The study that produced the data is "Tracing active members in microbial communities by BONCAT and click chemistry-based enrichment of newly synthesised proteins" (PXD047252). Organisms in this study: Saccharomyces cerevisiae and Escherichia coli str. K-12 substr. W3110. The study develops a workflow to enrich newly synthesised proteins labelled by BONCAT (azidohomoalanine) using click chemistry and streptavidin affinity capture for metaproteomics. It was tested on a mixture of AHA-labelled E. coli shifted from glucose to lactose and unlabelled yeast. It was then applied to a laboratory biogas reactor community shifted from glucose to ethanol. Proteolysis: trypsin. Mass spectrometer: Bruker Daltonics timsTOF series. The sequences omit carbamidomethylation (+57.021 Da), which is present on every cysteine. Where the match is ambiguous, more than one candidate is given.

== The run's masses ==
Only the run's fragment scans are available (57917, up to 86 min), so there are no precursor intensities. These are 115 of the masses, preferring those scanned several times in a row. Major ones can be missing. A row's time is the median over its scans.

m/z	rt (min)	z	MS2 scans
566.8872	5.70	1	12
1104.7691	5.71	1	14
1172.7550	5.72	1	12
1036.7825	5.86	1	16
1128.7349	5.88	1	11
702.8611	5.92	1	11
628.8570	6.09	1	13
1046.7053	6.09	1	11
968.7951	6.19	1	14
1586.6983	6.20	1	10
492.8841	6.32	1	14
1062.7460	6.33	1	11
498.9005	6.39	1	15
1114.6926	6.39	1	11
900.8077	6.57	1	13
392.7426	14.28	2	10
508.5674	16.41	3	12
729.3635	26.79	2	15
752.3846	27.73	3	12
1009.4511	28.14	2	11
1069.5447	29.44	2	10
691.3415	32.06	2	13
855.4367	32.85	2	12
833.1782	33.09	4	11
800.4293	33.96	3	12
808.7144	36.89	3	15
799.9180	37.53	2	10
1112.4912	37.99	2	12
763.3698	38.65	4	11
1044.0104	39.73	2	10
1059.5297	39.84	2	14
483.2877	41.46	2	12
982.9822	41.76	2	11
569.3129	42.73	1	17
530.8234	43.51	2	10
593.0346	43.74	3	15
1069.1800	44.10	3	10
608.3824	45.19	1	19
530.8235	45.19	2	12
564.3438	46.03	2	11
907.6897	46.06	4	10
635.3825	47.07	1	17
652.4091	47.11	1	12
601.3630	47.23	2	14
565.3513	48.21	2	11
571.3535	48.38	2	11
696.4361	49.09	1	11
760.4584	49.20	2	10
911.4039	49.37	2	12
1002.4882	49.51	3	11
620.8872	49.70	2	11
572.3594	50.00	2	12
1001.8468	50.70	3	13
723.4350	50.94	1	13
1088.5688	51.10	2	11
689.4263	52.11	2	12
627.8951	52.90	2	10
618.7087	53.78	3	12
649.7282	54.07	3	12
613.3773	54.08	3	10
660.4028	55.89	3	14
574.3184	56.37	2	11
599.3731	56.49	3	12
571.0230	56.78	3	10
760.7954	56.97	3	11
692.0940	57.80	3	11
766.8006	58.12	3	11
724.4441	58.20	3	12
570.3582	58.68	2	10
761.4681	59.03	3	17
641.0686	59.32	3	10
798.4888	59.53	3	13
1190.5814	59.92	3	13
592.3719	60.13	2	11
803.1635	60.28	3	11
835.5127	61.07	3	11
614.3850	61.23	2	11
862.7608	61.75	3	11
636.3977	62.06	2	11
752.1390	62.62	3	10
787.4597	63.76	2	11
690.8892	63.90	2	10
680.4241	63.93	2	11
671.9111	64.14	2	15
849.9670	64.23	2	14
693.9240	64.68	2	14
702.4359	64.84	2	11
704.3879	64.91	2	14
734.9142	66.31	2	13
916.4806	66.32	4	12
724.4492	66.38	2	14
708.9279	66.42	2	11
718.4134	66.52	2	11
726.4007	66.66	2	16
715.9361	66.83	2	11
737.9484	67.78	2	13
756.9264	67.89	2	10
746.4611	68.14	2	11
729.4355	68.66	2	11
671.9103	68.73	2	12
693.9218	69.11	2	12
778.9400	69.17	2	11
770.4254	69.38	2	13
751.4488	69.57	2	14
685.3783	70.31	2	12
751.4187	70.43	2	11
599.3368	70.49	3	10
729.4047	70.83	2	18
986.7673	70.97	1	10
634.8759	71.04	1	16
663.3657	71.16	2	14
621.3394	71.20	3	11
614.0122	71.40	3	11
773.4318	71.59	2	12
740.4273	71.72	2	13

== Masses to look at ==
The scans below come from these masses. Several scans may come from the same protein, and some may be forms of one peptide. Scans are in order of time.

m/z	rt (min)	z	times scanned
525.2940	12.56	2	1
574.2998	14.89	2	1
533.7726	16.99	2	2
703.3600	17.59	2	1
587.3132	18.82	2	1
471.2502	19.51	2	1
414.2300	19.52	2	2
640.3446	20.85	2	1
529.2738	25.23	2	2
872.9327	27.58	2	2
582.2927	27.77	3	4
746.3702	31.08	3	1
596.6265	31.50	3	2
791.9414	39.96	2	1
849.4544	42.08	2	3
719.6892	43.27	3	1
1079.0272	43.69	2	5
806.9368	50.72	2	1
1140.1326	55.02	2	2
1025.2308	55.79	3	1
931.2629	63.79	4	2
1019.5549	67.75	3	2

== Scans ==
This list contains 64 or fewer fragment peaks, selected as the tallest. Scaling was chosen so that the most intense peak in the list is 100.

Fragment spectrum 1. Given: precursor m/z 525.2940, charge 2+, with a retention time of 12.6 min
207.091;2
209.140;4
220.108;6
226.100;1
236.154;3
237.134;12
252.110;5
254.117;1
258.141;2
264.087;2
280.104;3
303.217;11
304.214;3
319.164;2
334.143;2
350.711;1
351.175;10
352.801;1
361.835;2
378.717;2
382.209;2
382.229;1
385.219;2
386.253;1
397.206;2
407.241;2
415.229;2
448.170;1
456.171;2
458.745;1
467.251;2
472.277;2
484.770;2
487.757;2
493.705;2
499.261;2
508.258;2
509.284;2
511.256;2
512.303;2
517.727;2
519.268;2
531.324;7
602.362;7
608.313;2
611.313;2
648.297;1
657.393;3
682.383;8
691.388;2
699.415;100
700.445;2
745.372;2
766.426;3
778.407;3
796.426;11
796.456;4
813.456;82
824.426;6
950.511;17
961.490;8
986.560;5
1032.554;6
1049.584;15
Matched peaks: 303.217 = y2 +KR; 531.324 = y4 +VE; 602.362 = y5 +A; 699.415 = y6 +P; 813.456 = y7 +N; 950.511 = y8 +H; 237.134 = b2 +VH; 351.175 = b3 +N; 519.268 = b5 +PA; 415.229 = y3-NH3; 682.383 = y6-NH3; 796.426 = y7-NH3; 467.251 = y8-NH3^2+; 209.140 = a2; 1049.584 = p; 252.110 = internal-HN; 382.209 = internal-NPAV; 397.206 = internal-PAVE
Peptide: VHNPAVEKR
Reliability: 0.99

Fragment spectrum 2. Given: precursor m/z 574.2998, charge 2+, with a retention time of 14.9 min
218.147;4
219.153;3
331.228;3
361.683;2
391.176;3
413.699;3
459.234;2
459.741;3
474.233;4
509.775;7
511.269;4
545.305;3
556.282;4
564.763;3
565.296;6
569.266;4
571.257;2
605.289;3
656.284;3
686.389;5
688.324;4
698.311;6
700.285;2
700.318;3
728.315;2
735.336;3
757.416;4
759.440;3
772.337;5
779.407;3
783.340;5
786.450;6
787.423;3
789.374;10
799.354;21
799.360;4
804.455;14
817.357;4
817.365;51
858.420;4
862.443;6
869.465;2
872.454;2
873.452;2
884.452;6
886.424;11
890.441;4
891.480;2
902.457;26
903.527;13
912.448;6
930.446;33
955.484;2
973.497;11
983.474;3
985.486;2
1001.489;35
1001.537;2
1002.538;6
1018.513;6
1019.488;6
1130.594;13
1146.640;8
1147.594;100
Matched peaks: 218.147 = y2 +AK; 331.228 = y3 +I; 804.455 = y7; 903.527 = y8 +V; 509.775 = y9^2+ +D; 817.365 = b7; 930.446 = b8 +I; 1001.489 = b9 +A; 786.450 = y7-H2O; 787.423 = y7-NH3; 1001.537 = y9-NH3; 569.266 = b5-H2O; 698.311 = b6-H2O; 799.360 = b7-H2O; 912.448 = b8-H2O; 983.474 = b9-H2O; 789.374 = a7; 902.457 = a8; 565.296 = p-H2O^2+; 1147.594 = p
Peptide: EDVSRETIAK
Reliability: 0.99

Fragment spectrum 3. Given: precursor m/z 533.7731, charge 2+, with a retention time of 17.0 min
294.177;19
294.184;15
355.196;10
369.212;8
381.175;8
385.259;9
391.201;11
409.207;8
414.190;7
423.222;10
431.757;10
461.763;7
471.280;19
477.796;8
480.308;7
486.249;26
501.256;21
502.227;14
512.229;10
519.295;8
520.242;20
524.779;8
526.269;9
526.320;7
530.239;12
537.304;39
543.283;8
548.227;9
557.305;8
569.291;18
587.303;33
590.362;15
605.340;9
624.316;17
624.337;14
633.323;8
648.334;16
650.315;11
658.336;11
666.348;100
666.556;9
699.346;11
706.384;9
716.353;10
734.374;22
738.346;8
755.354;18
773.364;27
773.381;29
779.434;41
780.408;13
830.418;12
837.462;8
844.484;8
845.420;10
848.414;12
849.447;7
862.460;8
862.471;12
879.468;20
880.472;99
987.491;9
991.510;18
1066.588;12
Matched peaks: 409.207 = y3 +YVQ; 537.304 = y4 +K; 666.348 = y5 +E; 880.472 = y7 +LT; 530.239 = b5; 658.336 = b6 +K; 648.334 = y5-H2O; 862.471 = y7-H2O; 512.229 = b5-H2O; 524.779 = p-H2O^2+
Peptide: ADLTEKYVQ
Reliability: 0.90

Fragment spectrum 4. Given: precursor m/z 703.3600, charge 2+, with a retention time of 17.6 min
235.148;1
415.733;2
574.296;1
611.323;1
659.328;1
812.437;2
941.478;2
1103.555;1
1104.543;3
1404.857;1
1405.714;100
Matched peaks: 574.296 = y5; 1103.555 = b10; 812.437 = y7-NH3; 941.478 = y8-NH3; 1104.543 = y9-NH3; 659.328 = y11-NH3^2+; 1405.714 = p
Peptide: ANVYEVRAEAQR
Reliability: 0.60
Lower-ranked matches: something else, 0.40

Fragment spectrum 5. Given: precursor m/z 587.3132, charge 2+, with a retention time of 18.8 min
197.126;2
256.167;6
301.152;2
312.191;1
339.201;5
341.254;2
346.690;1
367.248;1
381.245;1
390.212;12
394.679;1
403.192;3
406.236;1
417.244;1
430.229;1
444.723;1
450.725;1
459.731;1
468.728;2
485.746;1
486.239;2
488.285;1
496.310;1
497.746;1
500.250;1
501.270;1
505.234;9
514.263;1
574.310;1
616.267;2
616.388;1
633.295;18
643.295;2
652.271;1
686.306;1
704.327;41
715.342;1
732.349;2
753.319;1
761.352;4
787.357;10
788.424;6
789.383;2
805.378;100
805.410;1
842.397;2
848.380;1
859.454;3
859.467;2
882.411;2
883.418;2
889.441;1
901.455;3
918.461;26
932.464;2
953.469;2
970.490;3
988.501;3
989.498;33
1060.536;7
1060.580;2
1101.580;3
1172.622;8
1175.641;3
Matched peaks: 390.212 = y3 +SQR; 505.234 = y4 +D; 633.295 = y5 +Q; 704.327 = y6 +A; 805.378 = y7 +T; 403.192 = y7^2+; 918.461 = y8 +I; 459.731 = y8^2+; 989.498 = y9 +A; 1060.536 = y10 +A; 256.167 = b3 +LAA; 616.267 = y5-NH3; 787.357 = y7-H2O; 394.679 = y7-NH3^2+; 450.725 = y8-H2O^2+; 301.152 = internal-TAQ
Peptide: LAAITAQDSQR
Reliability: 0.99

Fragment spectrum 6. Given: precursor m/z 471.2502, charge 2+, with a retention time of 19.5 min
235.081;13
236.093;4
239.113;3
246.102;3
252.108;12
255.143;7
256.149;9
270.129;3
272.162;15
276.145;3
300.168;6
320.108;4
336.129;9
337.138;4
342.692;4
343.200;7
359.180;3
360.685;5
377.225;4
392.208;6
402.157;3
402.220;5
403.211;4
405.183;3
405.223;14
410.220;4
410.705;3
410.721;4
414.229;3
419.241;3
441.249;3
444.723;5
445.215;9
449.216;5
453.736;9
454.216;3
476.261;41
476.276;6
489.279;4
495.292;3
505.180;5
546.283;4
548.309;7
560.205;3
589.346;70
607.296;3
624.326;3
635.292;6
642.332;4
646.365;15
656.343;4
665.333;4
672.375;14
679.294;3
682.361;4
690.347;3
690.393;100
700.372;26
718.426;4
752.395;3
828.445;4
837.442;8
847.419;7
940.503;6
Matched peaks: 419.241 = y3 +FPR; 476.261 = y4 +G; 589.346 = y5 +L; 690.393 = y6 +T; 414.229 = y7^2+ +H; 252.108 = b2 +NH; 255.143 = y2-NH3; 405.223 = y7-H2O^2+; 235.081 = b2-NH3; 336.129 = b3-NH3; 449.216 = b4-NH3; 239.113 = internal-HT; 272.162 = internal-TLG
Peptide: NHTLGFPR
Reliability: 0.99

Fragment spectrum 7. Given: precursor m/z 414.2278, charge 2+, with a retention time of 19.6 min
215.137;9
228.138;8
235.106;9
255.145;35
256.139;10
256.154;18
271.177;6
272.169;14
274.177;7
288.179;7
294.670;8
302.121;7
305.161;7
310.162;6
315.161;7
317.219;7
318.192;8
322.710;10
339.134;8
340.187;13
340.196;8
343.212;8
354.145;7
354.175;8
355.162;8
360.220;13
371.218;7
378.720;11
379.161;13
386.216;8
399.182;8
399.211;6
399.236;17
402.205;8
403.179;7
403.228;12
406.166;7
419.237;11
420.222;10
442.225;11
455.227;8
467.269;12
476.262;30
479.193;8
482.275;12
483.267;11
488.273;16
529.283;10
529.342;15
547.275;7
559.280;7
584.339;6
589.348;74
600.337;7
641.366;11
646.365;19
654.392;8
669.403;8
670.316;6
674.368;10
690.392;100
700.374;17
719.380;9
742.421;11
Against scan 6, the neutral mass is about 114.04 Da lighter. The peaks in common include scan 6's y3, y4, y5 and y6.
Matched peaks: 272.169 = y2 +PR; 419.237 = y3 +F; 476.262 = y4 +G; 589.348 = y5 +L; 690.392 = y6 +T; 255.145 = y2-NH3
Peptide: HTLGFPR
Reliability: 0.99

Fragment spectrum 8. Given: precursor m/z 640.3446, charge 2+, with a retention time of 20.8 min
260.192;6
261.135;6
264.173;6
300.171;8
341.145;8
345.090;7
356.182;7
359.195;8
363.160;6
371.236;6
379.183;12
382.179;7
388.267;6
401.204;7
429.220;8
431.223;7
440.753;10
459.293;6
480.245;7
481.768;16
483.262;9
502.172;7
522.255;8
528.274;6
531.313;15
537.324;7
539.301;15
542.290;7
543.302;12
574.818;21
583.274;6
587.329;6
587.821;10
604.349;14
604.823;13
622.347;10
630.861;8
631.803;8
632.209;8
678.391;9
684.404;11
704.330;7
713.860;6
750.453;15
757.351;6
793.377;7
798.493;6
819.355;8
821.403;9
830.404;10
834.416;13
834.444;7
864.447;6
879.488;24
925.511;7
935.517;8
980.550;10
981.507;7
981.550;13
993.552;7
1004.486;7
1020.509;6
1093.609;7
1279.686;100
Matched peaks: 260.192 = y2 +IK; 459.293 = y4 +AQ; 622.347 = y5 +Y; 750.453 = y6 +K; 879.488 = y7 +E; 980.550 = y8 +T; 1093.609 = y9 +L; 604.823 = y10^2+ +D; 401.204 = b4; 821.403 = b7 +EKY; 1020.509 = b9 +AQ; 371.236 = y3-NH3; 481.768 = y8-H2O^2+; 1279.686 = p; 359.195 = internal-TEK; 522.255 = internal-TEKY
Peptide: ADLTEKYAQIK
Reliability: 0.99

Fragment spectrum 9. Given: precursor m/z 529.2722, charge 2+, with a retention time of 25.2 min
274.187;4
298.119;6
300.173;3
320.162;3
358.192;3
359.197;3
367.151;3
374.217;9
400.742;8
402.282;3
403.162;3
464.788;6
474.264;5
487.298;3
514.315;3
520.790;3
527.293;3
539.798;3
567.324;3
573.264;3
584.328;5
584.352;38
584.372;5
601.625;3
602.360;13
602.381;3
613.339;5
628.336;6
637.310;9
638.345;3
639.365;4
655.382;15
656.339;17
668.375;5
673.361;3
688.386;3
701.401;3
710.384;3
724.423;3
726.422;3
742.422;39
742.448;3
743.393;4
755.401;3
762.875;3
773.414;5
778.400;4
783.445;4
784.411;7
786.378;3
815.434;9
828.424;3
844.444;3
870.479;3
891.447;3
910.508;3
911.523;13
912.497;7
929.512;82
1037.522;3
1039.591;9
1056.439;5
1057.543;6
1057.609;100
Matched peaks: 374.217 = y3 +QAR; 487.298 = y4 +I; 584.352 = y5 +P; 655.382 = y6 +A; 742.422 = y7 +S; 403.162 = b3 +EWS; 567.324 = y5-NH3; 298.119 = b2-H2O; 1057.543 = p
Peptide: EWSAPIQAR
Reliability: 0.99

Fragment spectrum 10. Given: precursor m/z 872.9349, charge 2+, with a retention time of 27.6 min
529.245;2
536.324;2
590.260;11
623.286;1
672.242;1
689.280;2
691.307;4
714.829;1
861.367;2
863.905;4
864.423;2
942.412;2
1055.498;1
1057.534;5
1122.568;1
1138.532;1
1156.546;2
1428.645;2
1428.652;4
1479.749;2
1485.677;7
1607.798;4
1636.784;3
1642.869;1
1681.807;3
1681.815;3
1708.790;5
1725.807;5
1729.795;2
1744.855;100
Matched peaks: 536.324 = y4; 1122.568 = y10; 1479.749 = y13 +NKD; 1607.798 = y14 +Q; 623.286 = b5; 864.423 = p-NH3^2+; 1744.855 = p
Peptide: HQNKDGSVDIDTLFR
Reliability: 0.90

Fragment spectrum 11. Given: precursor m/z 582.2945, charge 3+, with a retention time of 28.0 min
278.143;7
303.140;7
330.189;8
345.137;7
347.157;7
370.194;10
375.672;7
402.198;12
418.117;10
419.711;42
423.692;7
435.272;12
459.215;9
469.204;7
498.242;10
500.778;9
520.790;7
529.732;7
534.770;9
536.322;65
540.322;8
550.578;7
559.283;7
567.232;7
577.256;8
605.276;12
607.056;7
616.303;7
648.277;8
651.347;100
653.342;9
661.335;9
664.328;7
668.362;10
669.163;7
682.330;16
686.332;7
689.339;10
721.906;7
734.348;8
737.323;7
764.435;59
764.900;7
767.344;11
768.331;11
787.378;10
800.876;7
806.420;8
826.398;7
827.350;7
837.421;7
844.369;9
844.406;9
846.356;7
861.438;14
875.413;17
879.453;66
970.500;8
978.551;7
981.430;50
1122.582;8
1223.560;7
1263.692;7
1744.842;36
Matched peaks: 435.272 = y3 +LFR; 536.322 = y4 +T; 651.347 = y5 +D; 764.435 = y6 +I; 879.453 = y7 +D; 1122.582 = y10 +GSV; 767.344 = b7; 981.430 = b9 +VD; 605.276 = b11^2+ +ID; 861.438 = y7-H2O; 303.140 = b5-H2O^2+
Peptide: HQNKDGSVDIDTLFR
Reliability: 0.99

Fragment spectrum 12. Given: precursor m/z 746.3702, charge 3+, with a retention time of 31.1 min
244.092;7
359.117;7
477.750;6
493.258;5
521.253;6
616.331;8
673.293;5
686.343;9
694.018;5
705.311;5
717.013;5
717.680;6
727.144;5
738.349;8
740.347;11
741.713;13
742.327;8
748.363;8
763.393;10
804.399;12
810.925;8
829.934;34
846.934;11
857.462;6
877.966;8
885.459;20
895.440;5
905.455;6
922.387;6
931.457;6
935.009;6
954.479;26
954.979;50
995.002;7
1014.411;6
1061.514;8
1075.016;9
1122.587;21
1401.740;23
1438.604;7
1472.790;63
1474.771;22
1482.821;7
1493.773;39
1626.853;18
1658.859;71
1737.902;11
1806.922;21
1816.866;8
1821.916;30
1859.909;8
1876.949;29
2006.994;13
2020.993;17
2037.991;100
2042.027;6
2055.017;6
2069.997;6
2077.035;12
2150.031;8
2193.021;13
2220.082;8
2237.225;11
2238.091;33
Matched peaks: 1401.740 = y13; 1472.790 = y14 +A; 1658.859 = y15 +W; 829.934 = y15^2+; 1821.916 = y16 +Y; 954.979 = y17^2+ +S; 2037.991 = y18 +E; 1075.016 = y19-NH3^2+
Peptide: AQESYWAGNSTREELLAVGR
Reliability: 0.90

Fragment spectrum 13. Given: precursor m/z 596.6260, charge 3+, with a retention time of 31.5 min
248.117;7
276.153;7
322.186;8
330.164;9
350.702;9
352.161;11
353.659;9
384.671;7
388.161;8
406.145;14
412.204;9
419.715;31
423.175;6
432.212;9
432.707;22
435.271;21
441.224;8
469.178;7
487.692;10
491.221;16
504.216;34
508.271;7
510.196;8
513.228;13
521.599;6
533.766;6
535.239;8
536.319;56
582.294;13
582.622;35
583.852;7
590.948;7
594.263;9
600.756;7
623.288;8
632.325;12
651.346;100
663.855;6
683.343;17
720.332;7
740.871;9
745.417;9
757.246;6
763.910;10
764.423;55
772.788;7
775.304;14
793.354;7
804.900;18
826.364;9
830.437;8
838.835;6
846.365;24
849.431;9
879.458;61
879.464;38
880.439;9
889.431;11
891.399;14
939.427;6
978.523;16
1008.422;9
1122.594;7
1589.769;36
Relative to scan 11, this peptide measures about 42.99 Da heavier. Shared peaks include that scan's y3, y4, y5, y6, y7 and y10.
Matched peaks: 322.186 = y2 +FR; 435.271 = y3 +L; 536.319 = y4 +T; 651.346 = y5 +D; 764.423 = y6 +I; 879.458 = y7 +D; 978.523 = y8 +V; 1122.594 = y10 +GS; 683.343 = y12^2+ +KD; 423.175 = b3 +(+43.01)-HQN; 1589.769 = y14-H2O; 406.145 = b3-NH3; 891.399 = b8-H2O; 504.216 = b9-NH3^2+; 590.948 = p-NH3^3+; 330.164 = internal-IDT
Peptide: (+43.01)-HQNKDGSVDIDTLFR
Reliability: 0.80
Lower-ranked matches: something else, 0.20

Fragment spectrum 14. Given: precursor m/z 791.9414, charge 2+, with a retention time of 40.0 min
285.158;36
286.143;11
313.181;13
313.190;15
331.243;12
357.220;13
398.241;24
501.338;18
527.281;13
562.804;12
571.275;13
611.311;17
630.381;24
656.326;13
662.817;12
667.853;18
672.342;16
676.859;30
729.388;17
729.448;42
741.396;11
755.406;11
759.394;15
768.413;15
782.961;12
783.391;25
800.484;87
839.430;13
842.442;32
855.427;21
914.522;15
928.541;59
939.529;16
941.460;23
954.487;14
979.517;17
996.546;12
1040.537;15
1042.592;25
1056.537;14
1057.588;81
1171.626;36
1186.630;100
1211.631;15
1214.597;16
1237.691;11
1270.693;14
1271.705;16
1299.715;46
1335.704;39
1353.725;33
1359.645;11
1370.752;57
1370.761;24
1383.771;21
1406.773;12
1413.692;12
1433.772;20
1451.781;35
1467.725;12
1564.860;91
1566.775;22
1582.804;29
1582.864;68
Matched peaks: 914.522 = y8; 1042.592 = y9 +Q; 1171.626 = y10 +E; 1270.693 = y11 +V; 1383.771 = y12 +I; 313.190 = b3 +QAI; 954.487 = b8; 562.804 = b10^2+ +LG; 1237.691 = b11 +L; 676.859 = b12^2+ +D; 1451.781 = b13 +V; 1335.704 = b12-NH3; 667.853 = b12-H2O^2+; 1433.772 = b13-H2O; 1582.864 = p; 1271.705 = y11 13C
Peptide: QAIVEQERLGLDVL
Reliability: 0.99

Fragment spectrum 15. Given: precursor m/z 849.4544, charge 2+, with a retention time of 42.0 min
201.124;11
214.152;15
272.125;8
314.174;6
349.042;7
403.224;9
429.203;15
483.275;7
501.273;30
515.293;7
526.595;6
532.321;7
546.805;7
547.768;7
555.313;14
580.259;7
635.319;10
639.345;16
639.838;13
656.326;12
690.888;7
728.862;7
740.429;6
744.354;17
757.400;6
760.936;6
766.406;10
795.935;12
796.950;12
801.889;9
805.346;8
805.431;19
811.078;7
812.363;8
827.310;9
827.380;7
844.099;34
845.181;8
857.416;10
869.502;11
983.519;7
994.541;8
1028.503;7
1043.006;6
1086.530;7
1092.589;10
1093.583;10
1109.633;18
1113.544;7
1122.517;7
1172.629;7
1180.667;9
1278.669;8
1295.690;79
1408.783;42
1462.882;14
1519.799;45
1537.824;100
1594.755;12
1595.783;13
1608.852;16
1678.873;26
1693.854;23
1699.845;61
Matched peaks: 403.224 = y4; 1109.633 = b10; 555.313 = b10^2+; 1180.667 = b11 +A; 1295.690 = b12 +D; 1408.783 = b13 +L; 1537.824 = b14 +E; 1608.852 = b15 +A; 272.125 = y3-H2O; 1092.589 = b10-NH3; 546.805 = b10-NH3^2+; 1278.669 = b12-NH3; 639.345 = b12-H2O^2+; 639.838 = b12-NH3^2+; 1519.799 = b14-H2O; 795.935 = b15-H2O^2+; 214.152 = a2
Peptide: QIALALRDEVADLEAA
Reliability: 0.65
Lower-ranked matches: something else, 0.35

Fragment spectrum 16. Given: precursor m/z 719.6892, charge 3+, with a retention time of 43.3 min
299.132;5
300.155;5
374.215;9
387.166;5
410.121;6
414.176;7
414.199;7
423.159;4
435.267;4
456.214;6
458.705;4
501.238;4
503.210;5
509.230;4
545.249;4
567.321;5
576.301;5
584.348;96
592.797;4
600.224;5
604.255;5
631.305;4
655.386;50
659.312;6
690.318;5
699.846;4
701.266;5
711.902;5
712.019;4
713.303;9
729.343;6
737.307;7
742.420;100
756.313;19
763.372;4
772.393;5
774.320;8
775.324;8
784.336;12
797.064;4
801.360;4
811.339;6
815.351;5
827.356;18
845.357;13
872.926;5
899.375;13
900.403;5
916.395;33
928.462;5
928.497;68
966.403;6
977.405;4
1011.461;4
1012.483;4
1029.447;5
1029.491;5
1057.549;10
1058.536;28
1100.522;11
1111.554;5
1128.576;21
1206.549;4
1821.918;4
Against scan 9, the neutral mass is about 1099.52 Da heavier. Shared peaks include that scan's y3, y5, y6 and y7.
Matched peaks: 374.215 = y3 +QAR; 584.348 = y5 +PI; 655.386 = y6 +A; 742.420 = y7 +S; 928.497 = y8 +W; 1057.549 = y9 +E; 1128.576 = y10 +A; 300.155 = b3 +DAL; 414.199 = b4 +N; 501.238 = b5 +S; 774.320 = b8 +GDT; 845.357 = b9 +A; 916.395 = b10 +A; 1029.491 = b11 +L; 1100.522 = b12 +A; 567.321 = y5-NH3; 1111.554 = y10-NH3; 756.313 = b8-H2O; 827.356 = b9-H2O; 899.375 = b10-NH3; 1011.461 = b11-H2O; 387.166 = internal-AEW
Peptide: DALNSGDTAALAEWSAPIQAR
Reliability: 0.99

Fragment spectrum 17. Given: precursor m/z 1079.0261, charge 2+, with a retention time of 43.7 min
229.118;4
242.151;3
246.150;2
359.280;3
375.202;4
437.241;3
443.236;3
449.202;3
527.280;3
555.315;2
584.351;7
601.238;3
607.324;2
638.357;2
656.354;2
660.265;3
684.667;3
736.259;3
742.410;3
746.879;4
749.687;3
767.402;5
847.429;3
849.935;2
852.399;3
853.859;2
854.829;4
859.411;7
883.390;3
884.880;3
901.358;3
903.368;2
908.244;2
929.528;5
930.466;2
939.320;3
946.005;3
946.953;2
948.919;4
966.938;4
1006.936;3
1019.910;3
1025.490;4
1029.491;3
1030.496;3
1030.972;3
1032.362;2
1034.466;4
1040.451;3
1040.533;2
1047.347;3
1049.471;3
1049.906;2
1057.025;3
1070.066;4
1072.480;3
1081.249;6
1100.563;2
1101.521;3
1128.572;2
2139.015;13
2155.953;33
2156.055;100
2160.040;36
Same neutral mass as scan 16, in a different charge state and at about the same time. The peaks in common include that scan's b11, y5, y7 and y10.
Matched peaks: 584.351 = y5; 742.410 = y7 +SA; 1128.572 = y10 +AEW; 1029.491 = b11; 638.357 = y6-NH3; 1040.533 = y9-NH3; 1030.496 = b11 13C
Peptide: DALNSGDTAALAEWSAPIQAR
Reliability: 0.60
Lower-ranked matches: something else, 0.40

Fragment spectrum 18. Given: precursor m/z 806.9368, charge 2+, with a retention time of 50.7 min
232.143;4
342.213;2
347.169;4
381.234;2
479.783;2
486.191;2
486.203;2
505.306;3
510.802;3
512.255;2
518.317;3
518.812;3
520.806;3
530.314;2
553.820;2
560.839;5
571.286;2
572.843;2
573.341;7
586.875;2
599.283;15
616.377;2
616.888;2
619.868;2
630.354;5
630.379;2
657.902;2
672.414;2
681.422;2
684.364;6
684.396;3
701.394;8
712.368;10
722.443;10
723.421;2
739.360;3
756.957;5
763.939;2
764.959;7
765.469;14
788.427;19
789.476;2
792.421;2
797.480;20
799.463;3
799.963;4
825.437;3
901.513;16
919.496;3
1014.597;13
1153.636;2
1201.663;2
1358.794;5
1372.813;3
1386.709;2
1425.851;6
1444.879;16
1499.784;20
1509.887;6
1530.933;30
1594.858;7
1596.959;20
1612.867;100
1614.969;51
Matched peaks: 232.143 = y2 +GR; 347.169 = y3 +N(+0.98); 573.341 = y5 +LI; 630.354 = y6 +G; 701.394 = y7 +A; 788.427 = y8 +S; 901.513 = y9 +L; 1014.597 = y10 +L; 1499.784 = y14; 599.283 = b5; 712.368 = b6 +L; 825.437 = b7 +L; 1153.636 = b11; 684.364 = y7-NH3; 571.286 = a5; 1612.867 = p
Peptide: LPSDWLLSAGLIN(+0.98)GR
Reliability: 0.99

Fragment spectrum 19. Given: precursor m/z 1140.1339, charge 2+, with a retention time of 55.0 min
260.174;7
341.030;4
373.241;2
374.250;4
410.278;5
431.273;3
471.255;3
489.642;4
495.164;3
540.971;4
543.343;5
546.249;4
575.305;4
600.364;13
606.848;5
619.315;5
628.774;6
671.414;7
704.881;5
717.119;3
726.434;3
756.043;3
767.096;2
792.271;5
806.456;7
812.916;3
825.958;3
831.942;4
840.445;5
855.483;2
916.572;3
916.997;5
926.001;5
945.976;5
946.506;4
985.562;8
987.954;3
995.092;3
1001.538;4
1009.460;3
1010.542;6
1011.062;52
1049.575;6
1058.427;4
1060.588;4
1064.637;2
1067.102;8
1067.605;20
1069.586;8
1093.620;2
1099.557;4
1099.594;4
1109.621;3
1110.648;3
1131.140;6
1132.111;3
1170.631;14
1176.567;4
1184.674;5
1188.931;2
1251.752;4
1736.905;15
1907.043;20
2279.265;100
Matched peaks: 373.241 = y3 +IIQ; 543.343 = y5 +IG; 600.364 = y6 +G; 671.414 = y7 +A; 1099.594 = y11; 1170.631 = y12 +A; 1109.621 = b10; 704.881 = b13^2+ +ADL; 840.445 = b16^2+ +EAA; 1736.905 = b17 +G; 1907.043 = b19 +IG; 1010.542 = b20^2+ +I; 1067.102 = b21^2+ +I; 1011.062 = y20-NH3^2+; 1067.605 = y21-NH3^2+; 831.942 = b16-NH3^2+; 916.997 = b18-NH3^2+; 1001.538 = b20-H2O^2+; 1131.140 = p-H2O^2+
Peptide: QIALALRDEVADLEAAGIGIIQ
Reliability: 0.75
Lower-ranked matches: something else, 0.25

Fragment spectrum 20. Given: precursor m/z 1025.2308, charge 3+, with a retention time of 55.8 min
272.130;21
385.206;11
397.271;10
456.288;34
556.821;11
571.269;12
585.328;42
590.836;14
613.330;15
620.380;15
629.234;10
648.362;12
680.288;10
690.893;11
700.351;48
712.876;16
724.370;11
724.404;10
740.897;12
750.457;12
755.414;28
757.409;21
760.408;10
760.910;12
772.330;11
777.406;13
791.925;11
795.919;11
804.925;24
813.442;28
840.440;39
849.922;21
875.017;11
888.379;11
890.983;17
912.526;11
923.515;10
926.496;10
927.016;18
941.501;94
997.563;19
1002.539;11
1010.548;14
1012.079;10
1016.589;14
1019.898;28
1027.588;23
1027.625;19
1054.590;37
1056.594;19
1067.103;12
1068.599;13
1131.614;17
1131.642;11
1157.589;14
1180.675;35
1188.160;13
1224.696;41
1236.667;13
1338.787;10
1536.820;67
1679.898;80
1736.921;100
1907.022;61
Matched peaks: 456.288 = y4; 585.328 = y5 +E; 700.351 = y6 +D; 813.442 = y7 +I; 941.501 = y8 +Q; 1054.590 = y9 +I; 1224.696 = y11 +GI; 1010.548 = b9; 1180.675 = b11 +VA; 590.836 = b11^2+; 648.362 = b12^2+ +D; 804.925 = b15^2+ +LEA; 1679.898 = b16 +A; 840.440 = b16^2+; 1736.921 = b17 +G; 1907.022 = b19 +IG; 1067.103 = b21^2+ +II; 724.404 = y14-H2O^2+; 760.408 = b14-H2O^2+; 760.910 = b14-NH3^2+; 795.919 = b15-H2O^2+; 1236.667 = b24-NH3^2+; 385.206 = internal-LEAA
Peptide: QIALALRDEVADLEAAGIGIIQIDEPALR
Reliability: 0.99

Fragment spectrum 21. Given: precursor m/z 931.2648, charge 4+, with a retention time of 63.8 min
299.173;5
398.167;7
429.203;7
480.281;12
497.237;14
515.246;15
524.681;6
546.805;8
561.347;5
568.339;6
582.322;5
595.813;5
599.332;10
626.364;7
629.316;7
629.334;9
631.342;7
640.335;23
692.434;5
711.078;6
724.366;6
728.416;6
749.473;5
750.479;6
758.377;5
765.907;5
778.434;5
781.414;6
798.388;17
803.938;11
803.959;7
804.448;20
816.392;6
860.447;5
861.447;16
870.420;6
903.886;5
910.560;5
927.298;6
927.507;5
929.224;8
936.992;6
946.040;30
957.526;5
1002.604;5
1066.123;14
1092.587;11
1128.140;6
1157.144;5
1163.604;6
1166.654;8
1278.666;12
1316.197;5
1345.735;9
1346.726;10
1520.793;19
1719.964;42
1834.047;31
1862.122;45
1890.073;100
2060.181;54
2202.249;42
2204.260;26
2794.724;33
Matched peaks: 561.347 = y10^2+; 803.959 = y14^2+; 1719.964 = y15 +I; 1890.073 = y17 +GI; 2060.181 = y19 +GI; 1066.123 = y20^2+ +A; 711.078 = y20^3+; 2202.249 = y21 +A; 1166.654 = y33^3+; 480.281 = b5; 749.473 = b7 +LR; 546.805 = b10^2+ +DEV; 582.322 = b11^2+ +A; 1278.666 = b12 +D; 1520.793 = b14 +LE; 860.447 = b17^2+ +AAG; 1157.144 = y22-H2O^2+; 936.992 = b19-NH3^2+; 299.173 = internal-AGIG
Peptide: (-17.03)-QIALALRDEVADLEAAGIGIIQIDEPALREGLPLR
Reliability: 0.90

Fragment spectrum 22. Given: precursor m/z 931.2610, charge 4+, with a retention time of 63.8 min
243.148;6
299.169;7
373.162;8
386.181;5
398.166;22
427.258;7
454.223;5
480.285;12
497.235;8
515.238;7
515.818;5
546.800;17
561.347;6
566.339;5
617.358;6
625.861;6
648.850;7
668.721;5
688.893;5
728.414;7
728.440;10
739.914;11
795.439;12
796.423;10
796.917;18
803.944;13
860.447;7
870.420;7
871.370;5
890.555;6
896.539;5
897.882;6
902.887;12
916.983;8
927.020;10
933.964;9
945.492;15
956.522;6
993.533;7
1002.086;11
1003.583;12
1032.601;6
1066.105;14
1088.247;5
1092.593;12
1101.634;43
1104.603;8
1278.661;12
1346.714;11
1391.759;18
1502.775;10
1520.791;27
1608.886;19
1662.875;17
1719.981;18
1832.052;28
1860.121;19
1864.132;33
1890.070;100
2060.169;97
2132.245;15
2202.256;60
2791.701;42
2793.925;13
The same precursor as scan 21 and at about the same time. The peaks in common include that scan's b17^2+, y10^2+, y14^2+, y15, y17, y19, y20^2+ and y21.
Matched peaks: 561.347 = y10^2+; 625.861 = y11^2+ +E; 739.914 = y13^2+ +ID; 803.944 = y14^2+ +Q; 1719.981 = y15 +I; 1890.070 = y17 +GI; 1002.086 = y18^2+ +I; 2060.169 = y19 +G; 1066.105 = y20^2+ +A; 2202.256 = y21 +A; 1101.634 = y21^2+; 480.285 = b5; 993.533 = b9; 1092.593 = b10 +V; 546.800 = b10^2+; 1278.661 = b12 +AD; 1391.759 = b13 +L; 1520.791 = b14 +E; 796.423 = b15^2+ +A; 1662.875 = b16 +A; 860.447 = b17^2+ +G; 916.983 = b18^2+ +I; 945.492 = b19^2+ +G; 617.358 = y11-NH3^2+; 795.439 = y14-NH3^2+; 1502.775 = b14-H2O; 927.020 = p-NH3^4+; 299.169 = internal-AGIG
Peptide: (-17.03)-QIALALRDEVADLEAAGIGIIQIDEPALREGLPLR
Reliability: 0.90

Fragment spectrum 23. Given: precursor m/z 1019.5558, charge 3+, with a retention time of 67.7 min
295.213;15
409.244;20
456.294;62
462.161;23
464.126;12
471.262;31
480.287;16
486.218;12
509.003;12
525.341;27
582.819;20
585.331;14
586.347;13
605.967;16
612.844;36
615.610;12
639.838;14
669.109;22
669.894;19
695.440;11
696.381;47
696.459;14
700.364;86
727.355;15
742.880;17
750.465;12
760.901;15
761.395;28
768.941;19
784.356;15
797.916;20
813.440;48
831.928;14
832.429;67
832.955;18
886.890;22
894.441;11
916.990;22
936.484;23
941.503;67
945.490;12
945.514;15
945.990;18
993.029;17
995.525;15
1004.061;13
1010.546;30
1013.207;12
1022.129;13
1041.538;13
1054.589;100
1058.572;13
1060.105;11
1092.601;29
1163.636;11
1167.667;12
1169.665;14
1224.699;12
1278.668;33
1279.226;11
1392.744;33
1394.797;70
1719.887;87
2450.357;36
Compared with scan 20, the neutral mass is about 17.02 Da lighter. Recurring here: scan 20's y4, y5, y6, y7, y8, y9 and y11. Moved by the same mass, divided by the ion's charge: that scan's b11 to 1163.636, b12^2+ to 639.838, b16^2+ to 831.928, b17 to 1719.887, b21^2+ to 1058.572.
Matched peaks: 456.294 = y4; 585.331 = y5 +E; 700.364 = y6 +D; 813.440 = y7 +I; 941.503 = y8 +Q; 471.262 = y8^2+; 1054.589 = y9 +I; 1167.667 = y10 +I; 1224.699 = y11 +G; 612.844 = y11^2+; 1394.797 = y13 +GI; 768.941 = y15^2+ +AA; 409.244 = b4; 480.287 = b5 +A; 1092.601 = b10; 1163.636 = b11 +A; 1278.668 = b12 +D; 639.838 = b12^2+; 696.381 = b13^2+ +L; 760.901 = b14^2+ +E; 831.928 = b16^2+ +AA; 1719.887 = b17 +G; 916.990 = b18^2+ +I; 945.514 = b19^2+ +G; 1058.572 = b21^2+ +II; 936.484 = b19-H2O^2+; 993.029 = b20-H2O^2+; 486.218 = internal-QIDE
Peptide: (-17.03)-QIALALRDEVADLEAAGIGIIQIDEPALR
Reliability: 0.99

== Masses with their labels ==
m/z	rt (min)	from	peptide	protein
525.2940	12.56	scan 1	VHNPAVEKR	metE
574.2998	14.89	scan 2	EDVSRETIAK	metE
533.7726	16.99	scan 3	ADLTEKYVQ	a variant or close relative of metE
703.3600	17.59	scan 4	ANVYEVRAEAQR (uncertain)	metE, if the peptide is right
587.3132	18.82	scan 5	LAAITAQDSQR	metE
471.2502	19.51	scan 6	NHTLGFPR	metE
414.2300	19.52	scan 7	HTLGFPR	metE
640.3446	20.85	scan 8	ADLTEKYAQIK	metE
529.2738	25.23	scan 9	EWSAPIQAR	metE
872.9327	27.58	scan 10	HQNKDGSVDIDTLFR	metE
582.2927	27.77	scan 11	HQNKDGSVDIDTLFR	metE
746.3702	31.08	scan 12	AQESYWAGNSTREELLAVGR	metE
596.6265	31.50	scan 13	(+43.01)-HQNKDGSVDIDTLFR (uncertain)	metE, if the peptide is right
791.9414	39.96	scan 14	QAIVEQERLGLDVL	metE
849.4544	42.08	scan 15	QIALALRDEVADLEAA (uncertain)	metE, if the peptide is right
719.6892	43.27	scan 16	DALNSGDTAALAEWSAPIQAR	metE
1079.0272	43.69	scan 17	DALNSGDTAALAEWSAPIQAR (uncertain)	metE, if the peptide is right
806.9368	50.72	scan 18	LPSDWLLSAGLIN(+0.98)GR	metE
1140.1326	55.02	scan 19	QIALALRDEVADLEAAGIGIIQ (uncertain)	metE, if the peptide is right
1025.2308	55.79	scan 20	QIALALRDEVADLEAAGIGIIQIDEPALR	metE
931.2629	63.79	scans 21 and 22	(-17.03)-QIALALRDEVADLEAAGIGIIQIDEPALREGLPLR	metE
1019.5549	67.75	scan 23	(-17.03)-QIALALRDEVADLEAAGIGIIQIDEPALR	metE

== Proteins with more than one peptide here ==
- Scans 1, 2, 3, 5, 6, 7, 8, 9, 10, 11, 12, 14, 16, 18, 20, 21, 22 and 23: 15 peptides of 5-methyltetrahydropteroyltriglutamate--homocysteine methyltransferase (metE, P25665) or of its close relatives. Scans 4, 13, 15, 17 and 19 may belong here too.